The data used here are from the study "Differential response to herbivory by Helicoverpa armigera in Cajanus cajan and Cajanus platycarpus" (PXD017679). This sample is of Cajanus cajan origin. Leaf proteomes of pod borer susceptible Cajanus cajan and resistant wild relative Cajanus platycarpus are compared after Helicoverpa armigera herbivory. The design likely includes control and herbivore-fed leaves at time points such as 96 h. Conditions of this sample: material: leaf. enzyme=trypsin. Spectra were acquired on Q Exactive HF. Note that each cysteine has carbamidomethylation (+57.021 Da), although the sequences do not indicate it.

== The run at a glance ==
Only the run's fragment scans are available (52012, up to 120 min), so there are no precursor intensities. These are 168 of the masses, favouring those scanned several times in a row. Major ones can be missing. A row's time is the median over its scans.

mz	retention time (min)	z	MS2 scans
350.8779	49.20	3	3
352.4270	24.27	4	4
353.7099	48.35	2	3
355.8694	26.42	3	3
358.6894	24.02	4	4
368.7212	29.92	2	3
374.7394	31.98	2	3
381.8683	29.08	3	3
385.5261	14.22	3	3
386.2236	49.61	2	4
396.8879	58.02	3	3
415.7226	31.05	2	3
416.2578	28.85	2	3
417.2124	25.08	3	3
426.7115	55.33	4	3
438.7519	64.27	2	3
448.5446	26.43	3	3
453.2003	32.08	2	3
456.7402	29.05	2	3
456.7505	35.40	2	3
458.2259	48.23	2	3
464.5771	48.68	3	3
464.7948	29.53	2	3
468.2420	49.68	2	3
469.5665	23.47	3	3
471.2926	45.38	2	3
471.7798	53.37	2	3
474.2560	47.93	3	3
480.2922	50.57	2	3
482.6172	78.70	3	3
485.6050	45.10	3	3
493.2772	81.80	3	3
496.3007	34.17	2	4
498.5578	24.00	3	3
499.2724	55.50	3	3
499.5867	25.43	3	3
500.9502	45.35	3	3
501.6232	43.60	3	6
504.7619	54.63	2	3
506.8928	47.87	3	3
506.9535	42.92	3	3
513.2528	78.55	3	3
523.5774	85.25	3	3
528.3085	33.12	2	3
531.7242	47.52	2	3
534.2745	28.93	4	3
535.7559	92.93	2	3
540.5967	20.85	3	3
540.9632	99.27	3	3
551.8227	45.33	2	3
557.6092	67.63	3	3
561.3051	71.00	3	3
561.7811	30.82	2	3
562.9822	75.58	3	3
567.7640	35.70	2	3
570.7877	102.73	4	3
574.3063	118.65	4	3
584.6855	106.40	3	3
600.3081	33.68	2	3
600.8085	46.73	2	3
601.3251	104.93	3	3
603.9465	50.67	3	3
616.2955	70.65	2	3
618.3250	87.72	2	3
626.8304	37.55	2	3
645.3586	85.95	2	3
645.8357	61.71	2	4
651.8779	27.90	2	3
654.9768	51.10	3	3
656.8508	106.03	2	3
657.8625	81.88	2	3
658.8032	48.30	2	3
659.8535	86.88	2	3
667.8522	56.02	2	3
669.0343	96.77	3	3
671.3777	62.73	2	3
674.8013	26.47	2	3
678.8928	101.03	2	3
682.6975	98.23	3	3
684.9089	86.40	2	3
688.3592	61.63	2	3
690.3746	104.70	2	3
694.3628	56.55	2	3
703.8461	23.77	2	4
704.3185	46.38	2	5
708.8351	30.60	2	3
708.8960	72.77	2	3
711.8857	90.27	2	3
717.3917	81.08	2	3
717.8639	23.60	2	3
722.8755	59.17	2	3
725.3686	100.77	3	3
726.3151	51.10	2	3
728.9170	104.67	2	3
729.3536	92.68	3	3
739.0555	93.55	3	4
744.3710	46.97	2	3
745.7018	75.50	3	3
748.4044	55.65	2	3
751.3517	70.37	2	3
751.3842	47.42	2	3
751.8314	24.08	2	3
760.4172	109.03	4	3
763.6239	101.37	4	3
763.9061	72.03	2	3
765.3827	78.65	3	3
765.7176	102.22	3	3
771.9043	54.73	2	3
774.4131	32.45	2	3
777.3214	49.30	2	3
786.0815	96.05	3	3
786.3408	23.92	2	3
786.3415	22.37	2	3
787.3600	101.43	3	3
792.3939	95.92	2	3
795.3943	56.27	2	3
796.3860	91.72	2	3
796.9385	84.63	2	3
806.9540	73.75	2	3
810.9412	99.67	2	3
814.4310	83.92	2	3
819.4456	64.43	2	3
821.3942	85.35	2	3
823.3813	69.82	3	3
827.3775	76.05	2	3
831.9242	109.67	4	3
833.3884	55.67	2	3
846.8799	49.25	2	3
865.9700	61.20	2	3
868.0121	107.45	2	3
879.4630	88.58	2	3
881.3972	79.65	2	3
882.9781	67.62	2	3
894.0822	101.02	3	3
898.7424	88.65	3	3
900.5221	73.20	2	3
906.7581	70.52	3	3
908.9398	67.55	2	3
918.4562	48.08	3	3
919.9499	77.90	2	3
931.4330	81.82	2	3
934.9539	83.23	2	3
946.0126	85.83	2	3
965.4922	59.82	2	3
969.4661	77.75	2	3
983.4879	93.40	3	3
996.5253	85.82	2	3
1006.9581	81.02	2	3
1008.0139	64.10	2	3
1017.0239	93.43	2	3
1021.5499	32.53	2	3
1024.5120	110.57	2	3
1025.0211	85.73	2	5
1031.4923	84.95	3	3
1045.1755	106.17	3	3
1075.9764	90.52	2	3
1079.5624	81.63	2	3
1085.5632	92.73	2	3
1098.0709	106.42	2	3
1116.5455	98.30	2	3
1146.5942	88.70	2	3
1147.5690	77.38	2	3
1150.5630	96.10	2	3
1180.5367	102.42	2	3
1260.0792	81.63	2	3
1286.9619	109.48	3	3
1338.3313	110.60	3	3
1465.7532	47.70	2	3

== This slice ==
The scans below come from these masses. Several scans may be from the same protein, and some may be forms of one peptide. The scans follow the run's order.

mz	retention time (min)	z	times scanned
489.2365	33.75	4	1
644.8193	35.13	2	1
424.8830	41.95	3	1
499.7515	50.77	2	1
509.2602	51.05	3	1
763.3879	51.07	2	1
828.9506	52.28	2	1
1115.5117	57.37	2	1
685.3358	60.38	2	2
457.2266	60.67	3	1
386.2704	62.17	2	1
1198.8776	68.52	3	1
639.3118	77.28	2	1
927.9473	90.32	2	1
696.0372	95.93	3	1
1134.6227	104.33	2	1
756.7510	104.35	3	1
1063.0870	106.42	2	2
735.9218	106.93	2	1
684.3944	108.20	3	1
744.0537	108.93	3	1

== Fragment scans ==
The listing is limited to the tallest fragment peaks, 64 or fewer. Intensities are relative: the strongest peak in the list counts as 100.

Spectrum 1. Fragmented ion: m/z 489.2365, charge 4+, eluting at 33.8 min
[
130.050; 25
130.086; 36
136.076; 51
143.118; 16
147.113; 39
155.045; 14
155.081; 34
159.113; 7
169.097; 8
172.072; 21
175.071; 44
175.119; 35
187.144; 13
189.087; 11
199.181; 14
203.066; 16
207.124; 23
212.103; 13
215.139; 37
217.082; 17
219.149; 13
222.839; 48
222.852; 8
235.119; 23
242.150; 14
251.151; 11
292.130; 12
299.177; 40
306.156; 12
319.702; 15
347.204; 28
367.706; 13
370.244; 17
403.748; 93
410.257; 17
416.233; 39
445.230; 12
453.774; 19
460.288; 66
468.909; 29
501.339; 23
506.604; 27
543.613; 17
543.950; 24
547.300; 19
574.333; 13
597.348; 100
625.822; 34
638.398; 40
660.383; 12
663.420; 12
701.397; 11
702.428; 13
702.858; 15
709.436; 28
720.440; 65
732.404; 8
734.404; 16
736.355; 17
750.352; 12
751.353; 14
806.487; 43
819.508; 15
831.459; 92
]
Peptide candidates: unidentified

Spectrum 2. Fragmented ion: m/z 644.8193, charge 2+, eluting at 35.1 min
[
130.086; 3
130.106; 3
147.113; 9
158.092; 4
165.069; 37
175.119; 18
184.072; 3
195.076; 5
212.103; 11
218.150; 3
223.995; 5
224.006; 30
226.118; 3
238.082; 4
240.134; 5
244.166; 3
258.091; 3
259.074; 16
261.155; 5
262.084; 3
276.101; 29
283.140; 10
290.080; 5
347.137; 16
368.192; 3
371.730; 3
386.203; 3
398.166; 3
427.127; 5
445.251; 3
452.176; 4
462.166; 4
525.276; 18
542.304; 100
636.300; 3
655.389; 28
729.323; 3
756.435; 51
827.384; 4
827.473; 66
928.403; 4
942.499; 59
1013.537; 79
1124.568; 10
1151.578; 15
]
Peptide candidates: {"M[+15.9949]QADATLPAAQR": "99%"}
Fragment matches: 542.304 -> y5+, 1013.537 -> y10+, 827.473 -> y8+, 942.499 -> y9+, 756.435 -> y7+, 276.101 -> b2+, 655.389 -> y6+, 525.276 -> y5-NH3+, 175.119 -> y1+, 347.137 -> b3+, 259.074 -> b2-NH3+, 212.103 -> b2-CH4SO+, 283.140 -> b3-CH4SO+, 1124.568 -> y11-NH3+, 240.134 -> PAA internal, 462.166 -> b4+, 158.092 -> y1-NH3+, 368.192 -> PAAQ internal, 729.323 -> b7-H2O+, 398.166 -> b4-CH4SO+, 258.091 -> b2-H2O+, 445.251 -> y4+, 636.300 -> prec-NH3++

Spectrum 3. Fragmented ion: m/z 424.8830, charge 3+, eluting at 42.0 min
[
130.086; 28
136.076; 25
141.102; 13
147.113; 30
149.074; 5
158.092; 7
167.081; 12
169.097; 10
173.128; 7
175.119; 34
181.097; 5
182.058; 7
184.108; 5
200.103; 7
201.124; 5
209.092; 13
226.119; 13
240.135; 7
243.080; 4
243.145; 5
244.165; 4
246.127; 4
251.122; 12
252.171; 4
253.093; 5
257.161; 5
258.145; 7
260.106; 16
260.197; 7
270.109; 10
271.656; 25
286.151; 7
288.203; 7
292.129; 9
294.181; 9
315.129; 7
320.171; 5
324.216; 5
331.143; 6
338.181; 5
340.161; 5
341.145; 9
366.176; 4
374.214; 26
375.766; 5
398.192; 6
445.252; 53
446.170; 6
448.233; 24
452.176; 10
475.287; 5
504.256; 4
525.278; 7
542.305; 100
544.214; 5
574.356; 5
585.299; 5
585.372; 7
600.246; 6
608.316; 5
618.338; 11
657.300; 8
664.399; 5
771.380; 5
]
Compared with scan 2, the neutral mass is about 16.00 Da lighter. The peaks in common include that scan's y1+, y4+ and y5+. Moved by the same mass: that scan's b2+ to 260.106, b3+ to 331.143, b4+ to 446.170.
Peptide candidates: {"MQADATLPAAQR": "99%"}
Fragment matches: 542.305 -> y5+, 445.252 -> y4+, 175.119 -> y1+, 374.214 -> y3+, 271.656 -> y5++, 260.106 -> b2+, 141.102 -> PA-CO internal, 169.097 -> PA internal, 315.129 -> QAD internal, 286.151 -> y2-NH3+, 158.092 -> y1-NH3+, 200.103 -> QA internal, 240.135 -> PAA internal, 525.278 -> y5-NH3+, 446.170 -> b4+, 331.143 -> b3+, 600.246 -> b6-H2O+, 243.080 -> b2-NH3+

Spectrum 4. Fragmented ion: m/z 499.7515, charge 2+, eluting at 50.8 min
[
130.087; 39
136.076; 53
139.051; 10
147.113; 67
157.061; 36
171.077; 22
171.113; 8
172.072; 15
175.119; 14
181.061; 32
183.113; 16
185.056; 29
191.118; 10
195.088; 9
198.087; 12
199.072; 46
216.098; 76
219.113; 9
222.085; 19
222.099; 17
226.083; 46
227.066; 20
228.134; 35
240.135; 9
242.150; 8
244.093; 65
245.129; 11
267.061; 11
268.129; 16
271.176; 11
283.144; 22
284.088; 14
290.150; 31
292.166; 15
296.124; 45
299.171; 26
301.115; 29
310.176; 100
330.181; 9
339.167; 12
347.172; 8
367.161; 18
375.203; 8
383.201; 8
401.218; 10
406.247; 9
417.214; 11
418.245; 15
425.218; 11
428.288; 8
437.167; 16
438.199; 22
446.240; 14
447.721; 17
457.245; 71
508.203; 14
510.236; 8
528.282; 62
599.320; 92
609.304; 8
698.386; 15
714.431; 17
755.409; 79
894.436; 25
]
Peptide candidates: {"NEGVAAFYK": "99%"}
Fragment matches: 310.176 -> y2+, 599.320 -> y5+, 755.409 -> y7+, 216.098 -> a2+, 457.245 -> y3+, 147.113 -> y1+, 244.093 -> b2+, 528.282 -> y4+, 136.076 -> immonium Y, 226.083 -> b2-H2O+, 130.087 -> y1-NH3+, 228.134 -> GVA internal, 290.150 -> AAF internal, 301.115 -> b3+, 299.171 -> GVAA internal, 227.066 -> b2-NH3+, 698.386 -> y6+, 292.166 -> y2-H2O+, 284.088 -> b3-NH3+, 191.118 -> AF-CO internal, 219.113 -> AF internal, 242.150 -> VAA internal, 171.113 -> VA internal

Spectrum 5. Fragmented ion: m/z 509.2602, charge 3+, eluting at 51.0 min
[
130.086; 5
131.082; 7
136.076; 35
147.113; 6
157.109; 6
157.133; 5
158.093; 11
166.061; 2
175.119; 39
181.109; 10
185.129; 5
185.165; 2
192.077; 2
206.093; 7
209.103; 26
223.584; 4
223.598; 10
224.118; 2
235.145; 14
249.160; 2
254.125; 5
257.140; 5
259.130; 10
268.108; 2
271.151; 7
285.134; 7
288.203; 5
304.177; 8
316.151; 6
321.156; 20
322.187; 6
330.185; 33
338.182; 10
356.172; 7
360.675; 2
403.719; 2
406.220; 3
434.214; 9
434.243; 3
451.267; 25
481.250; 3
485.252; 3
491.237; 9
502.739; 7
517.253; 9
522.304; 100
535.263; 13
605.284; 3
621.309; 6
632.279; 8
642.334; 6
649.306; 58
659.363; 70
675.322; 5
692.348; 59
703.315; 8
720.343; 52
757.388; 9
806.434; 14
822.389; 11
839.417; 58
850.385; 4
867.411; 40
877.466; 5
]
Peptide candidates: {"RNYTNAFHALYR": "99%"}
Fragment matches: 522.304 -> y4+, 659.363 -> y5+, 692.348 -> a6+, 649.306 -> b5+, 839.417 -> a7+, 720.343 -> b6+, 867.411 -> b7+, 175.119 -> y1+, 136.076 -> immonium Y, 330.185 -> y5++, 209.103 -> HA internal, 451.267 -> y3+, 321.156 -> y2-NH3+, 806.434 -> y6+, 535.263 -> b4+, 158.093 -> y1-NH3+, 338.182 -> y2+, 259.130 -> b4-H2O++, 181.109 -> HA-CO internal, 517.253 -> b4-H2O+, 434.214 -> b3+, 632.279 -> b5-NH3+, 703.315 -> b6-NH3+, 502.739 -> b8++, 285.134 -> FH internal, 271.151 -> b2+, 356.172 -> AFH internal, 322.187 -> HAL internal, 621.309 -> a5+, 157.109 -> y1-H2O+, 642.334 -> y5-NH3+, 316.151 -> b5-H2O++, 257.140 -> FH-CO internal, 185.129 -> AL internal, 157.133 -> AL-CO internal, 877.466 -> y7+, 254.125 -> b2-NH3+, 850.385 -> b7-NH3+, 406.220 -> a3+, 485.252 -> HALY internal, 434.243 -> y3-NH3+, 360.675 -> b6++, 403.719 -> y6++

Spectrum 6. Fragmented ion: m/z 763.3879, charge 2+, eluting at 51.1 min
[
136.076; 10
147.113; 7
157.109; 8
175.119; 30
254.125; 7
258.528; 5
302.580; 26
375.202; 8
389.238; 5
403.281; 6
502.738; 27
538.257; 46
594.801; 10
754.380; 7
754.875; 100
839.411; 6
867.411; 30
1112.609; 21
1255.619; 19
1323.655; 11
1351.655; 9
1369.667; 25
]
The same neutral mass as scan 5, at another charge and at about the same time. Shared peaks include that scan's b7+, b8++ and y1+.
Peptide candidates: {"RNYTNAFHALYR": "99%"}
Fragment matches: 754.875 -> prec-NH3++, 538.257 -> b9++, 175.119 -> y1+, 867.411 -> b7+, 502.738 -> b8++, 1369.667 -> y11+, 1255.619 -> y10+, 1323.655 -> a11+, 594.801 -> b10++, 136.076 -> immonium Y, 1351.655 -> b11+, 157.109 -> y1-H2O+, 254.125 -> b2-NH3+, 754.380 -> prec-H2O++, 839.411 -> a7+

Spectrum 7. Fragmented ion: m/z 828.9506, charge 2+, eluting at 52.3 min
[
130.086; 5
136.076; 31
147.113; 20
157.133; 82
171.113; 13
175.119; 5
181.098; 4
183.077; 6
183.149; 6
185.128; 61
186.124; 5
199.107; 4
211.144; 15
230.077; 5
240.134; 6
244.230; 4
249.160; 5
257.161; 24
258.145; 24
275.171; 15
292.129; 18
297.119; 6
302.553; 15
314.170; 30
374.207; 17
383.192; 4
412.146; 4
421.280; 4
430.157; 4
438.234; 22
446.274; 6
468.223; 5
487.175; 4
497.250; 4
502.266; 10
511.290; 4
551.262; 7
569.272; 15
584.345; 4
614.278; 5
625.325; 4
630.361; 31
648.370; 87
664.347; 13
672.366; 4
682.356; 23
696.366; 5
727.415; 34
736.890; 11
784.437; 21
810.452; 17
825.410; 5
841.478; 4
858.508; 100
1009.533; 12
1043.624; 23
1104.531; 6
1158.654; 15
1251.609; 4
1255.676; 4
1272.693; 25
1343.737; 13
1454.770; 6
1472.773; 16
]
Peptide candidates: {"AIEANDGKPLPLYQK": "99%"}
Fragment matches: 858.508 -> y7+, 648.370 -> y5+, 157.133 -> a2+, 185.128 -> b2+, 136.076 -> immonium Y, 314.170 -> b3+, 1272.693 -> y11+, 258.145 -> y2-NH3+, 257.161 -> y2-H2O+, 1043.624 -> y9+, 438.234 -> y3+, 147.113 -> y1+, 292.129 -> YQ internal, 374.207 -> PLY internal, 1472.773 -> y13+, 211.144 -> PL internal, 1158.654 -> y10+, 275.171 -> y2+, 1343.737 -> y12+, 1009.533 -> b10+, 736.890 -> y13++, 502.266 -> PLYQ internal, 1454.770 -> y13-H2O+, 183.149 -> PL-CO internal, 130.086 -> y1-NH3+, 186.124 -> GK internal, 614.278 -> b6+, 230.077 -> ND internal, 430.157 -> EAND internal, 584.345 -> PLPLY internal, 1255.676 -> y11-NH3+, 672.366 -> y12++, 421.280 -> PLPL internal, 841.478 -> y7-NH3+

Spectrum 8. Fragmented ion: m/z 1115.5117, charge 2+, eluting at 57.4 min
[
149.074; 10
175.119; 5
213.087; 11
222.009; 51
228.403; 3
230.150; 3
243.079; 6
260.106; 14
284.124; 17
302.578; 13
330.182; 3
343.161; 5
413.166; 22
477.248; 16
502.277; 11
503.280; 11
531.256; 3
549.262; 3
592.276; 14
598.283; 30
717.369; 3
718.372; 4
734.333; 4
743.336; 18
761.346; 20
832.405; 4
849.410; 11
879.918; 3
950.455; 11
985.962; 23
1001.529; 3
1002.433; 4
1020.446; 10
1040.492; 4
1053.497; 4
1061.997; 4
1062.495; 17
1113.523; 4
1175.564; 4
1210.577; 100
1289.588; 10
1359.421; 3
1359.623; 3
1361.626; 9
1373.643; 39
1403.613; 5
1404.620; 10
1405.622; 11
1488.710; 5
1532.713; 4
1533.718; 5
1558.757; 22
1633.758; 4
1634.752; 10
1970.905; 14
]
Peptide candidates: unknown

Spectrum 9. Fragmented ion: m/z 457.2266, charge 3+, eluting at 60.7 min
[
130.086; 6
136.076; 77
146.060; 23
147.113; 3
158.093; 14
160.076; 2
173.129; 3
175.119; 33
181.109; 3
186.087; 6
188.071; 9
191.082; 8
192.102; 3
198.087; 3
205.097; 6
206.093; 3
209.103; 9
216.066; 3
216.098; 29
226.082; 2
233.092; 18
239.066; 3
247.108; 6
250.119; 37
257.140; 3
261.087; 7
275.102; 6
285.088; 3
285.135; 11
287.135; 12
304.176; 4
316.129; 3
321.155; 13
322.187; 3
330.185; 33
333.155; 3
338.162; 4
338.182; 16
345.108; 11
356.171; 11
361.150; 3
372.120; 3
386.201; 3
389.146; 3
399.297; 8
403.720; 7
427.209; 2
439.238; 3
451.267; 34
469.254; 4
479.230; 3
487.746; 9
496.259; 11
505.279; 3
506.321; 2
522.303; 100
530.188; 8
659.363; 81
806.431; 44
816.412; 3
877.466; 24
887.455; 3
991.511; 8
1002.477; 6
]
Relative to scan 5, the neutral mass is about 156.10 Da lighter. Shared peaks include that scan's y2+, y3+, y4+, y5+, y5++, y6+, y6++ and y7+.
Peptide candidates: {"NYTNAFHALYR": "99%"}
Fragment matches: 522.303 -> y4+, 659.363 -> y5+, 136.076 -> immonium Y, 806.431 -> y6+, 250.119 -> a2+, 451.267 -> y3+, 175.119 -> y1+, 330.185 -> y5++, 216.098 -> TN internal, 877.466 -> y7+, 338.182 -> y2+, 158.093 -> y1-NH3+, 321.155 -> y2-NH3+, 287.135 -> TNA internal, 496.259 -> y8++, 285.135 -> FH internal, 356.171 -> AFH internal, 487.746 -> y8-NH3++, 209.103 -> HA internal, 991.511 -> y8+, 403.720 -> y6++, 261.087 -> b2-NH3+, 186.087 -> NA internal, 469.254 -> FHAL internal, 181.109 -> HA-CO internal, 505.279 -> y4-NH3+, 257.140 -> FH-CO internal, 198.087 -> TN-H2O internal, 333.155 -> NAF internal, 322.187 -> HAL internal, 439.238 -> y7++, 361.150 -> b3-H2O+, 427.209 -> AFHA internal

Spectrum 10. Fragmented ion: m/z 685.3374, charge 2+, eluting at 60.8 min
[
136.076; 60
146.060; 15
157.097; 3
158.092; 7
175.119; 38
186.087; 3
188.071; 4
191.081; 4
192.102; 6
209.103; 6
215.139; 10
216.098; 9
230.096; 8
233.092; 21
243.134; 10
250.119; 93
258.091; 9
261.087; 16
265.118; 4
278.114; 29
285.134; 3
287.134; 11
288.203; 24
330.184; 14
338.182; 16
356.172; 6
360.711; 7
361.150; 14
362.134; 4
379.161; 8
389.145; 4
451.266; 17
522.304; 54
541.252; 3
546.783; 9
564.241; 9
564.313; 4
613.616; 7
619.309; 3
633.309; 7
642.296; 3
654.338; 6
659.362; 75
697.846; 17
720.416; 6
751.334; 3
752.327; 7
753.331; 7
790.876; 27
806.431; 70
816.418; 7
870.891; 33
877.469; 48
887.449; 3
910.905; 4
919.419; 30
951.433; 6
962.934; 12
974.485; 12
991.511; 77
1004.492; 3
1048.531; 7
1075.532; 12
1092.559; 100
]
Same neutral mass as scan 9, in a different charge state and at about the same time. The peaks in common include that scan's y2+, y3+, y4+, y5+, y5++, y6+, y7+ and y8+.
Peptide candidates: {"NYTNAFHALYR": "99%"}
Fragment matches: 1092.559 -> y9+, 250.119 -> a2+, 991.511 -> y8+, 659.362 -> y5+, 806.431 -> y6+, 136.076 -> immonium Y, 522.304 -> y4+, 877.469 -> y7+, 175.119 -> y1+, 278.114 -> b2+, 451.266 -> y3+, 261.087 -> b2-NH3+, 338.182 -> y2+, 330.184 -> y5++, 361.150 -> b3-H2O+, 974.485 -> y8-NH3+, 1075.532 -> y9-NH3+, 287.134 -> TNA internal, 564.241 -> b5+, 216.098 -> TN internal, 546.783 -> y9++, 379.161 -> b3+, 158.092 -> y1-NH3+, 356.172 -> AFH internal, 209.103 -> HA internal, 362.134 -> b3-NH3+, 265.118 -> YT internal, 619.309 -> y10-H2O++, 186.087 -> NA internal, 285.134 -> FH internal

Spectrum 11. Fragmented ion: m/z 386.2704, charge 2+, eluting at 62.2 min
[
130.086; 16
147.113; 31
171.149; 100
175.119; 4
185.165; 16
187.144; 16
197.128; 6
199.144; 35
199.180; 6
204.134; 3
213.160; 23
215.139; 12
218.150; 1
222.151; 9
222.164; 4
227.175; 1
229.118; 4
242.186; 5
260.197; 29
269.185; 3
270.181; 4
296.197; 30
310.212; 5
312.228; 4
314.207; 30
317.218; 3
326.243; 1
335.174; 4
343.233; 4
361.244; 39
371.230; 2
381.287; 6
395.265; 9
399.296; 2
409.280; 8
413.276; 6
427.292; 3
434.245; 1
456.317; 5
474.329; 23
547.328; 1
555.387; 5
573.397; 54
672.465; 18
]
Peptide candidates: {"VVVLTLK": "98%"}
Fragment matches: 171.149 -> a2+, 573.397 -> y5+, 361.244 -> y3+, 199.144 -> b2+, 147.113 -> y1+, 314.207 -> VLT internal, 296.197 -> VLT-H2O internal, 260.197 -> y2+, 213.160 -> VL internal, 474.329 -> y4+, 672.465 -> y6+, 185.165 -> VL-CO internal, 130.086 -> y1-NH3+, 187.144 -> LT-CO internal, 215.139 -> LT internal, 413.276 -> VVLT internal, 197.128 -> LT-H2O internal, 456.317 -> y4-H2O+, 555.387 -> y5-H2O+, 242.186 -> y2-H2O+, 312.228 -> VVL internal, 343.233 -> y3-H2O+, 427.292 -> VLTL internal

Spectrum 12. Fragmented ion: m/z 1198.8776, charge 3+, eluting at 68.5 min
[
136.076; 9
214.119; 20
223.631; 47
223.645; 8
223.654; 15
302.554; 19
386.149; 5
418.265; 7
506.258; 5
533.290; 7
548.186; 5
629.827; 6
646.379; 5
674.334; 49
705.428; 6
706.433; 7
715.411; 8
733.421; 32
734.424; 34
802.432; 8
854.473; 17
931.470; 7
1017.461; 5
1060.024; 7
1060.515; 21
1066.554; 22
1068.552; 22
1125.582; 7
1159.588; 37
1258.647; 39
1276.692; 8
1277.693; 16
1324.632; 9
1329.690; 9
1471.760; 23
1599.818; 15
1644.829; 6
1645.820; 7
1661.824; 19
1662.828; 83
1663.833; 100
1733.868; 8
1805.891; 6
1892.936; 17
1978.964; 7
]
Peptide candidates: no reliable match

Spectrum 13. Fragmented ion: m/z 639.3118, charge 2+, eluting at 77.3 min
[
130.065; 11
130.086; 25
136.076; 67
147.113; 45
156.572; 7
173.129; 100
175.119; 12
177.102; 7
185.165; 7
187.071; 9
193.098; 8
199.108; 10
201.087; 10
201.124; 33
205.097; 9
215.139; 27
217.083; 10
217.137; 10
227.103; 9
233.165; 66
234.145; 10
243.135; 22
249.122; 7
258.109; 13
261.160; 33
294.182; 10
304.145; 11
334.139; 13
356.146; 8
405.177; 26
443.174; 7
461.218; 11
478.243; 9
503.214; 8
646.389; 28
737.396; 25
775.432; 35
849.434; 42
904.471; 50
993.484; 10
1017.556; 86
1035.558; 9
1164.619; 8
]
Peptide candidates: not identified

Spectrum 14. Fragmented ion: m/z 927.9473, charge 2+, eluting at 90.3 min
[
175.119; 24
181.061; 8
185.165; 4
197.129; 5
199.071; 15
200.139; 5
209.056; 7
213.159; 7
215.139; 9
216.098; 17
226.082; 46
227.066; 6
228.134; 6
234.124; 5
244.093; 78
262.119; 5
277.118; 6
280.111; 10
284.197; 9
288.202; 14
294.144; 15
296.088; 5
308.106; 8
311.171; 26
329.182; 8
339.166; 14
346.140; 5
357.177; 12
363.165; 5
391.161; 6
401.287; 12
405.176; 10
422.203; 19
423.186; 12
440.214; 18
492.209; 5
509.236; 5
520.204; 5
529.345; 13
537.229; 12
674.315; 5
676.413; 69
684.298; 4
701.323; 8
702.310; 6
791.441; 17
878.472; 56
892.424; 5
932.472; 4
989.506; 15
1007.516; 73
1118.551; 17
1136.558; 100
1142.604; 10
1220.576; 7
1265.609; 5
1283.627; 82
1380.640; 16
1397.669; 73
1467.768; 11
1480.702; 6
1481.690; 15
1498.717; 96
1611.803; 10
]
Peptide candidates: {"ENITNFEESDFQILR": "99%"}
Fragment matches: 1136.558 -> y9+, 1498.717 -> y12+, 1283.627 -> y10+, 244.093 -> b2+, 1397.669 -> y11+, 1007.516 -> y8+, 676.413 -> y5+, 878.472 -> y7+, 226.082 -> b2-H2O+, 175.119 -> y1+, 440.214 -> b4-H2O+, 791.441 -> y6+, 216.098 -> a2+, 1118.551 -> y9-H2O+, 1380.640 -> y11-NH3+, 1481.690 -> y12-NH3+, 989.506 -> y8-H2O+, 288.202 -> y2+, 339.166 -> b3-H2O+, 529.345 -> y4+, 401.287 -> y3+, 357.177 -> b3+, 1611.803 -> y13+, 215.139 -> IT internal, 329.182 -> a3+, 701.323 -> b6-H2O+, 277.118 -> FE internal, 228.134 -> NI internal, 1480.702 -> y12-H2O+, 227.066 -> b2-NH3+, 391.161 -> NFE internal, 702.310 -> b6-NH3+, 363.165 -> TNF internal, 262.119 -> NF internal, 234.124 -> NF-CO internal, 1265.609 -> y10-H2O+, 520.204 -> NFEE internal, 197.129 -> IT-H2O internal, 200.139 -> NI-CO internal, 492.209 -> TNFE internal
Further peaks fit a co-eluting peptide: VLAVLNEASCKEPVEPLTLEEVADR (3+), giving 213.159 -> b2+, 284.197 -> b3+, 932.472 -> y8+, 1142.604 -> y10+, 1467.768 -> y13+

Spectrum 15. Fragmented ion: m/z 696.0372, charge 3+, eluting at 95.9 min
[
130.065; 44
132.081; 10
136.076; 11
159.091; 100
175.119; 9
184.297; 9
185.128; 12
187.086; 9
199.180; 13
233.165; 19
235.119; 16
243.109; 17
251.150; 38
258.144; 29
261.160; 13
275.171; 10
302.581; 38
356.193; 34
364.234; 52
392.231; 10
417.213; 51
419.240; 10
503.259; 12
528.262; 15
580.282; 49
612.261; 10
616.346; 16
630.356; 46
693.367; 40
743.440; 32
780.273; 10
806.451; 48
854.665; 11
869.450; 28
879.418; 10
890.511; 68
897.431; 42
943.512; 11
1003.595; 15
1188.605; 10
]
Peptide candidates: {"IAPHVM[+15.9949]MTWIFLNQIQK": "65%", "IAPHVMM[+15.9949]TWIFLNQIQK": "30%"}
Too few site-determining ions to place the modification firmly.
Fragment matches (first sequence): 159.091 -> immonium W, 890.511 -> y7+, 630.356 -> y5+, 897.431 -> b8+, 356.193 -> LNQ internal, 743.440 -> y6+, 258.144 -> y2-NH3+, 1003.595 -> y8+, 185.128 -> b2+, 503.259 -> FLNQ internal, 275.171 -> y2+, 612.261 -> PHVM[+15.9949]M internal, 419.240 -> b4+, 879.418 -> b8-H2O+

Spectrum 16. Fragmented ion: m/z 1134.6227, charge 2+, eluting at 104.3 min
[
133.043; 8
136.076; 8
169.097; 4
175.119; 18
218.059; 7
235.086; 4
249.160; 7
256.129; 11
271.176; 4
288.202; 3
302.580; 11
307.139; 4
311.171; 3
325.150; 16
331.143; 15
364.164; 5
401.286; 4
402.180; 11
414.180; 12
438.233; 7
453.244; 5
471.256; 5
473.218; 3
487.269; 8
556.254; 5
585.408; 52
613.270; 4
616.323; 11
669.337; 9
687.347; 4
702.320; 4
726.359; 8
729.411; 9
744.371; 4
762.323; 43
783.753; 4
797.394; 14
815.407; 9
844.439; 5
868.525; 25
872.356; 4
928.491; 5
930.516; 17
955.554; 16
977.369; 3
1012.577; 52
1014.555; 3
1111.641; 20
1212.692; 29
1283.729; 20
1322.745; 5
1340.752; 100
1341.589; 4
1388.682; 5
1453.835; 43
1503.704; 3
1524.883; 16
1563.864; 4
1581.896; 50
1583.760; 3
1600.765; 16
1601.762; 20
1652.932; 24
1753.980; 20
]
Peptide candidates: {"ALCGLTAGAIGATVGSPADLALIR": "99%"}
Fragment matches: 1340.752 -> y14+, 1012.577 -> y10+, 585.408 -> y5+, 1581.896 -> y17+, 1453.835 -> y15+, 1212.692 -> y12+, 868.525 -> y8+, 1652.932 -> y18+, 1283.729 -> y13+, 1753.980 -> y19+, 1111.641 -> y11+, 175.119 -> y1+, 1524.883 -> y16+, 955.554 -> y9+, 331.143 -> LCG internal, 797.394 -> b9-H2O+, 256.129 -> SPA internal, 402.180 -> b4+, 815.407 -> b9+, 669.337 -> b7-H2O+, 726.359 -> b8-H2O+, 133.043 -> immonium C(cam), 218.059 -> CG internal, 928.491 -> b10+, 1322.745 -> y14-H2O+, 401.286 -> y3+, 744.371 -> b8+, 687.347 -> b7+, 169.097 -> PA internal, 271.176 -> y2-NH3+, 288.202 -> y2+

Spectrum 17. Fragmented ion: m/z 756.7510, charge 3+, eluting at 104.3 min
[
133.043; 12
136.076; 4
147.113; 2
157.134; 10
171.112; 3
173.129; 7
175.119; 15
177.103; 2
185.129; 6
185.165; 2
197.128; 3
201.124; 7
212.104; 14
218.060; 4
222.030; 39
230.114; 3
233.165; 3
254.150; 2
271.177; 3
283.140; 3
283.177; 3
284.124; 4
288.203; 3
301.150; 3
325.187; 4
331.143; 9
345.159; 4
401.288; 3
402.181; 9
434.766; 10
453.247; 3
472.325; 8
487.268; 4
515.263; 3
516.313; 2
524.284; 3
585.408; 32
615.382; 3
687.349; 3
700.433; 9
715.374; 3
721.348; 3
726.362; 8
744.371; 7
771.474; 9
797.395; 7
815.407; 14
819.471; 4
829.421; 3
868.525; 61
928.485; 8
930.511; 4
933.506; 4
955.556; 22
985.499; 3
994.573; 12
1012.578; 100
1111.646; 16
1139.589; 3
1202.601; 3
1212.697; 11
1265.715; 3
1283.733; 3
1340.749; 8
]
The same neutral mass as scan 16, in a different charge state and at about the same time. Recurring here: scan 16's y5+, y8+, y9+, y10+, y11+, y12+, y13+ and y14+.
Peptide candidates: {"ALCGLTAGAIGATVGSPADLALIR": "99%"}
Fragment matches: 1012.578 -> y10+, 868.525 -> y8+, 585.408 -> y5+, 955.556 -> y9+, 1111.646 -> y11+, 175.119 -> y1+, 815.407 -> b9+, 212.104 -> TAG-H2O internal, 133.043 -> immonium C(cam), 994.573 -> y10-H2O+, 1212.697 -> y12+, 157.134 -> a2+, 434.766 -> y8++, 700.433 -> y6+, 402.181 -> b4+, 771.474 -> y7+, 331.143 -> LCG internal, 726.362 -> b8-H2O+, 928.485 -> b10+, 1340.749 -> y14+, 472.325 -> y4+, 201.124 -> TV internal, 173.129 -> TV-CO internal, 797.395 -> b9-H2O+, 744.371 -> b8+, 185.129 -> b2+, 284.124 -> PAD internal, 345.159 -> b3+, 218.060 -> CG internal, 487.268 -> a5+, 515.263 -> b5+, 288.203 -> y2+, 301.150 -> TAGA internal, 401.288 -> y3+, 687.349 -> b7+, 1139.589 -> b13-H2O+, 1283.733 -> y13+, 171.112 -> GL internal, 271.177 -> y2-NH3+, 230.114 -> TAG internal, 1265.715 -> y13-H2O+

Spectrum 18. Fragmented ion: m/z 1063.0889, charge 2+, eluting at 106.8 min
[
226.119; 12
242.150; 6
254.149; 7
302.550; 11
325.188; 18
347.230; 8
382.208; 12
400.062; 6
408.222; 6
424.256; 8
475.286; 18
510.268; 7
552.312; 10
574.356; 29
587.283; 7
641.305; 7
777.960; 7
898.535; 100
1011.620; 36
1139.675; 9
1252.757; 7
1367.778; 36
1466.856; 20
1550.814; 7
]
Peptide candidates: {"GTLGAQMVDLQLPQVVQSLK": "90%"}
Fragment matches: 898.535 -> y8+, 1011.620 -> y9+, 1367.778 -> y12+, 574.356 -> y5+, 1466.856 -> y13+, 325.188 -> PQV internal, 475.286 -> y4+, 382.208 -> b5-H2O+, 226.119 -> PQ internal, 552.312 -> PQVVQ internal, 1139.675 -> y10+, 424.256 -> PQVV internal, 347.230 -> y3+, 1252.757 -> y11+, 510.268 -> b6-H2O+, 254.149 -> b3-H2O+, 641.305 -> b7-H2O+, 242.150 -> LQ internal

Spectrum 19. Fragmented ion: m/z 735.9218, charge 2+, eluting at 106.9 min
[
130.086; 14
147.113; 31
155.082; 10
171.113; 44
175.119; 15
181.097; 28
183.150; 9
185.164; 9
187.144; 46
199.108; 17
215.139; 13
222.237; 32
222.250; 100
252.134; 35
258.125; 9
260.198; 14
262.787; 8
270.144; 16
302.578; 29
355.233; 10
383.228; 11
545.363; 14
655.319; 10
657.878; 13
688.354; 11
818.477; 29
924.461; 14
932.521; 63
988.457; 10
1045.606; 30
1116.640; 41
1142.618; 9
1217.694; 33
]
Peptide candidates: {"GVPTAINCLATLLK": "99%"}
Fragment matches: 932.521 -> y8+, 1116.640 -> y10+, 252.134 -> PTA-H2O internal, 1217.694 -> y11+, 147.113 -> y1+, 1045.606 -> y9+, 818.477 -> y7+, 270.144 -> PTA internal, 545.363 -> y5+, 260.198 -> y2+, 130.086 -> y1-NH3+, 657.878 -> y12++, 383.228 -> PTAI internal

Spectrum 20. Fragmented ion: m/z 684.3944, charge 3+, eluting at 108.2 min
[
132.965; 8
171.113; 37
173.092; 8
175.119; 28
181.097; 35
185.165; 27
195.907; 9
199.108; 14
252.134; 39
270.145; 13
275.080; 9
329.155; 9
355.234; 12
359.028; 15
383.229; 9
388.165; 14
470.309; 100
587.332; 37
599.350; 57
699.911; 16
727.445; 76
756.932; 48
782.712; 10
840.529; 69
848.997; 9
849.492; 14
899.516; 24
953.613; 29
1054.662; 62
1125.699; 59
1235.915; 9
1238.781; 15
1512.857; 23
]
Against scan 19, this peptide measures about 580.33 Da heavier. Shifted by that mass: that scan's y1+ to 727.445 (y6+ here), y2+ to 840.529 (y7+ here), y5+ to 1125.699 (y10+ here), y8+ to 1512.857 (y13+ here).
Peptide candidates: {"GVPTAINCLATLLKEPVVR": "99%"}
Fragment matches: 470.309 -> y4+, 727.445 -> y6+, 840.529 -> y7+, 1054.662 -> y9+, 1125.699 -> y10+, 599.350 -> y5+, 756.932 -> y13++, 252.134 -> PTA-H2O internal, 171.113 -> PT-CO internal, 181.097 -> PT-H2O internal, 953.613 -> y8+, 175.119 -> y1+, 899.516 -> y16++, 1512.857 -> y13+, 699.911 -> y12++, 1238.781 -> y11+, 388.165 -> INC internal, 849.492 -> y15++ M+1, 199.108 -> PT internal, 270.145 -> PTA internal, 848.997 -> y15++, 275.080 -> NC internal, 383.229 -> PTAI internal, 173.092 -> TA internal

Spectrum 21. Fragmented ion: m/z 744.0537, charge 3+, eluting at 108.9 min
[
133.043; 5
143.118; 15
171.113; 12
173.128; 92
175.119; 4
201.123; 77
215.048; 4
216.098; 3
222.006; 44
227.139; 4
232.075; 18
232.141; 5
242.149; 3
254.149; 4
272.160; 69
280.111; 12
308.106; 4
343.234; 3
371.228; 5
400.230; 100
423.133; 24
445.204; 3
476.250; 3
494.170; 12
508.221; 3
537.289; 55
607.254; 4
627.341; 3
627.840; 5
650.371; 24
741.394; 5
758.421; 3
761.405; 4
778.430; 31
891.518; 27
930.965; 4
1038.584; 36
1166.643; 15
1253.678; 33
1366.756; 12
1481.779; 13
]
Peptide candidates: {"SLAVACFDLSQFIQIHPAGR": "99%"}
Fragment matches: 400.230 -> y4+, 173.128 -> a2+, 201.123 -> b2+, 272.160 -> b3+, 537.289 -> y5+, 1038.584 -> y9+, 1253.678 -> y11+, 778.430 -> y7+, 891.518 -> y8+, 650.371 -> y6+, 423.133 -> CFD internal, 232.075 -> AC internal, 143.118 -> AV-CO internal, 1166.643 -> y10+, 1481.779 -> y13+, 1366.756 -> y12+, 494.170 -> ACFD internal, 280.111 -> CF-CO internal, 171.113 -> AV internal, 371.228 -> b4+, 232.141 -> y2+, 133.043 -> immonium C(cam), 741.394 -> y13++, 627.840 -> y11++ M+1, 175.119 -> y1+, 254.149 -> b3-H2O+, 308.106 -> CF internal, 761.405 -> y7-NH3+, 242.149 -> IQ internal, 343.234 -> a4+, 476.250 -> LSQF internal, 627.341 -> y11++, 216.098 -> SQ internal

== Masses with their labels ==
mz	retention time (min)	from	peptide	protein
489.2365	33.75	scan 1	unassigned	-
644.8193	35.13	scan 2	M[+15.9949]QADATLPAAQR	Mitochondrial dicarboxylate/tricarboxylate transporter DTC (A0A151RT71)
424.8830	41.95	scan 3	MQADATLPAAQR	Mitochondrial dicarboxylate/tricarboxylate transporter DTC (A0A151RT71)
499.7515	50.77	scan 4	NEGVAAFYK	Mitochondrial dicarboxylate/tricarboxylate transporter DTC (A0A151RT71)
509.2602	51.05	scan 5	RNYTNAFHALYR	Mitochondrial dicarboxylate/tricarboxylate transporter DTC (A0A151RT71)
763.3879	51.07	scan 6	RNYTNAFHALYR	Mitochondrial dicarboxylate/tricarboxylate transporter DTC (A0A151RT71)
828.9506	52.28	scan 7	AIEANDGKPLPLYQK	Mitochondrial dicarboxylate/tricarboxylate transporter DTC (A0A151RT71)
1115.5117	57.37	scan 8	unassigned	-
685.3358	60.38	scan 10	NYTNAFHALYR	Mitochondrial dicarboxylate/tricarboxylate transporter DTC (A0A151RT71)
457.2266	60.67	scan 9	NYTNAFHALYR	Mitochondrial dicarboxylate/tricarboxylate transporter DTC (A0A151RT71)
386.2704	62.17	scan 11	VVVLTLK	V-type proton ATPase subunit H (A0A151RJ99)
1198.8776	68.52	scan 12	unassigned	-
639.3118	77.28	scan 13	unassigned	-
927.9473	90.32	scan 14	ENITNFEESDFQILR	V-type proton ATPase subunit H (A0A151RJ99)
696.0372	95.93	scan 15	IAPHVM[+15.9949]MTWIFLNQIQK (site uncertain)	Mitochondrial dicarboxylate/tricarboxylate transporter DTC (A0A151RT71)
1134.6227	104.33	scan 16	ALCGLTAGAIGATVGSPADLALIR	Mitochondrial dicarboxylate/tricarboxylate transporter DTC (A0A151RT71)
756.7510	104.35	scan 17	ALCGLTAGAIGATVGSPADLALIR	Mitochondrial dicarboxylate/tricarboxylate transporter DTC (A0A151RT71)
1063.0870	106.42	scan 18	GTLGAQMVDLQLPQVVQSLK	V-type proton ATPase subunit H (A0A151RJ99)
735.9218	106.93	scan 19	GVPTAINCLATLLK	V-type proton ATPase subunit H (A0A151RJ99)
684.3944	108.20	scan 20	GVPTAINCLATLLKEPVVR	V-type proton ATPase subunit H (A0A151RJ99)
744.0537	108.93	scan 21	SLAVACFDLSQFIQIHPAGR	V-type proton ATPase subunit H (A0A151RJ99)

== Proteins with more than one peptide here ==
- Scans 2, 3, 4, 5, 6, 7, 9, 10, 15, 16 and 17: 7 peptides of Mitochondrial dicarboxylate/tricarboxylate transporter DTC (KK1_032728, A0A151RT71). These scans cover residues 62-70, 97-159 and 278-294 of its 301 residues.
- Scans 11, 14, 18, 19, 20 and 21: 6 peptides of V-type proton ATPase subunit H (KK1_035946, A0A151RJ99). These scans cover residues 206-224, 296-302, 308-327, 383-397 and 411-430 of its 476 residues.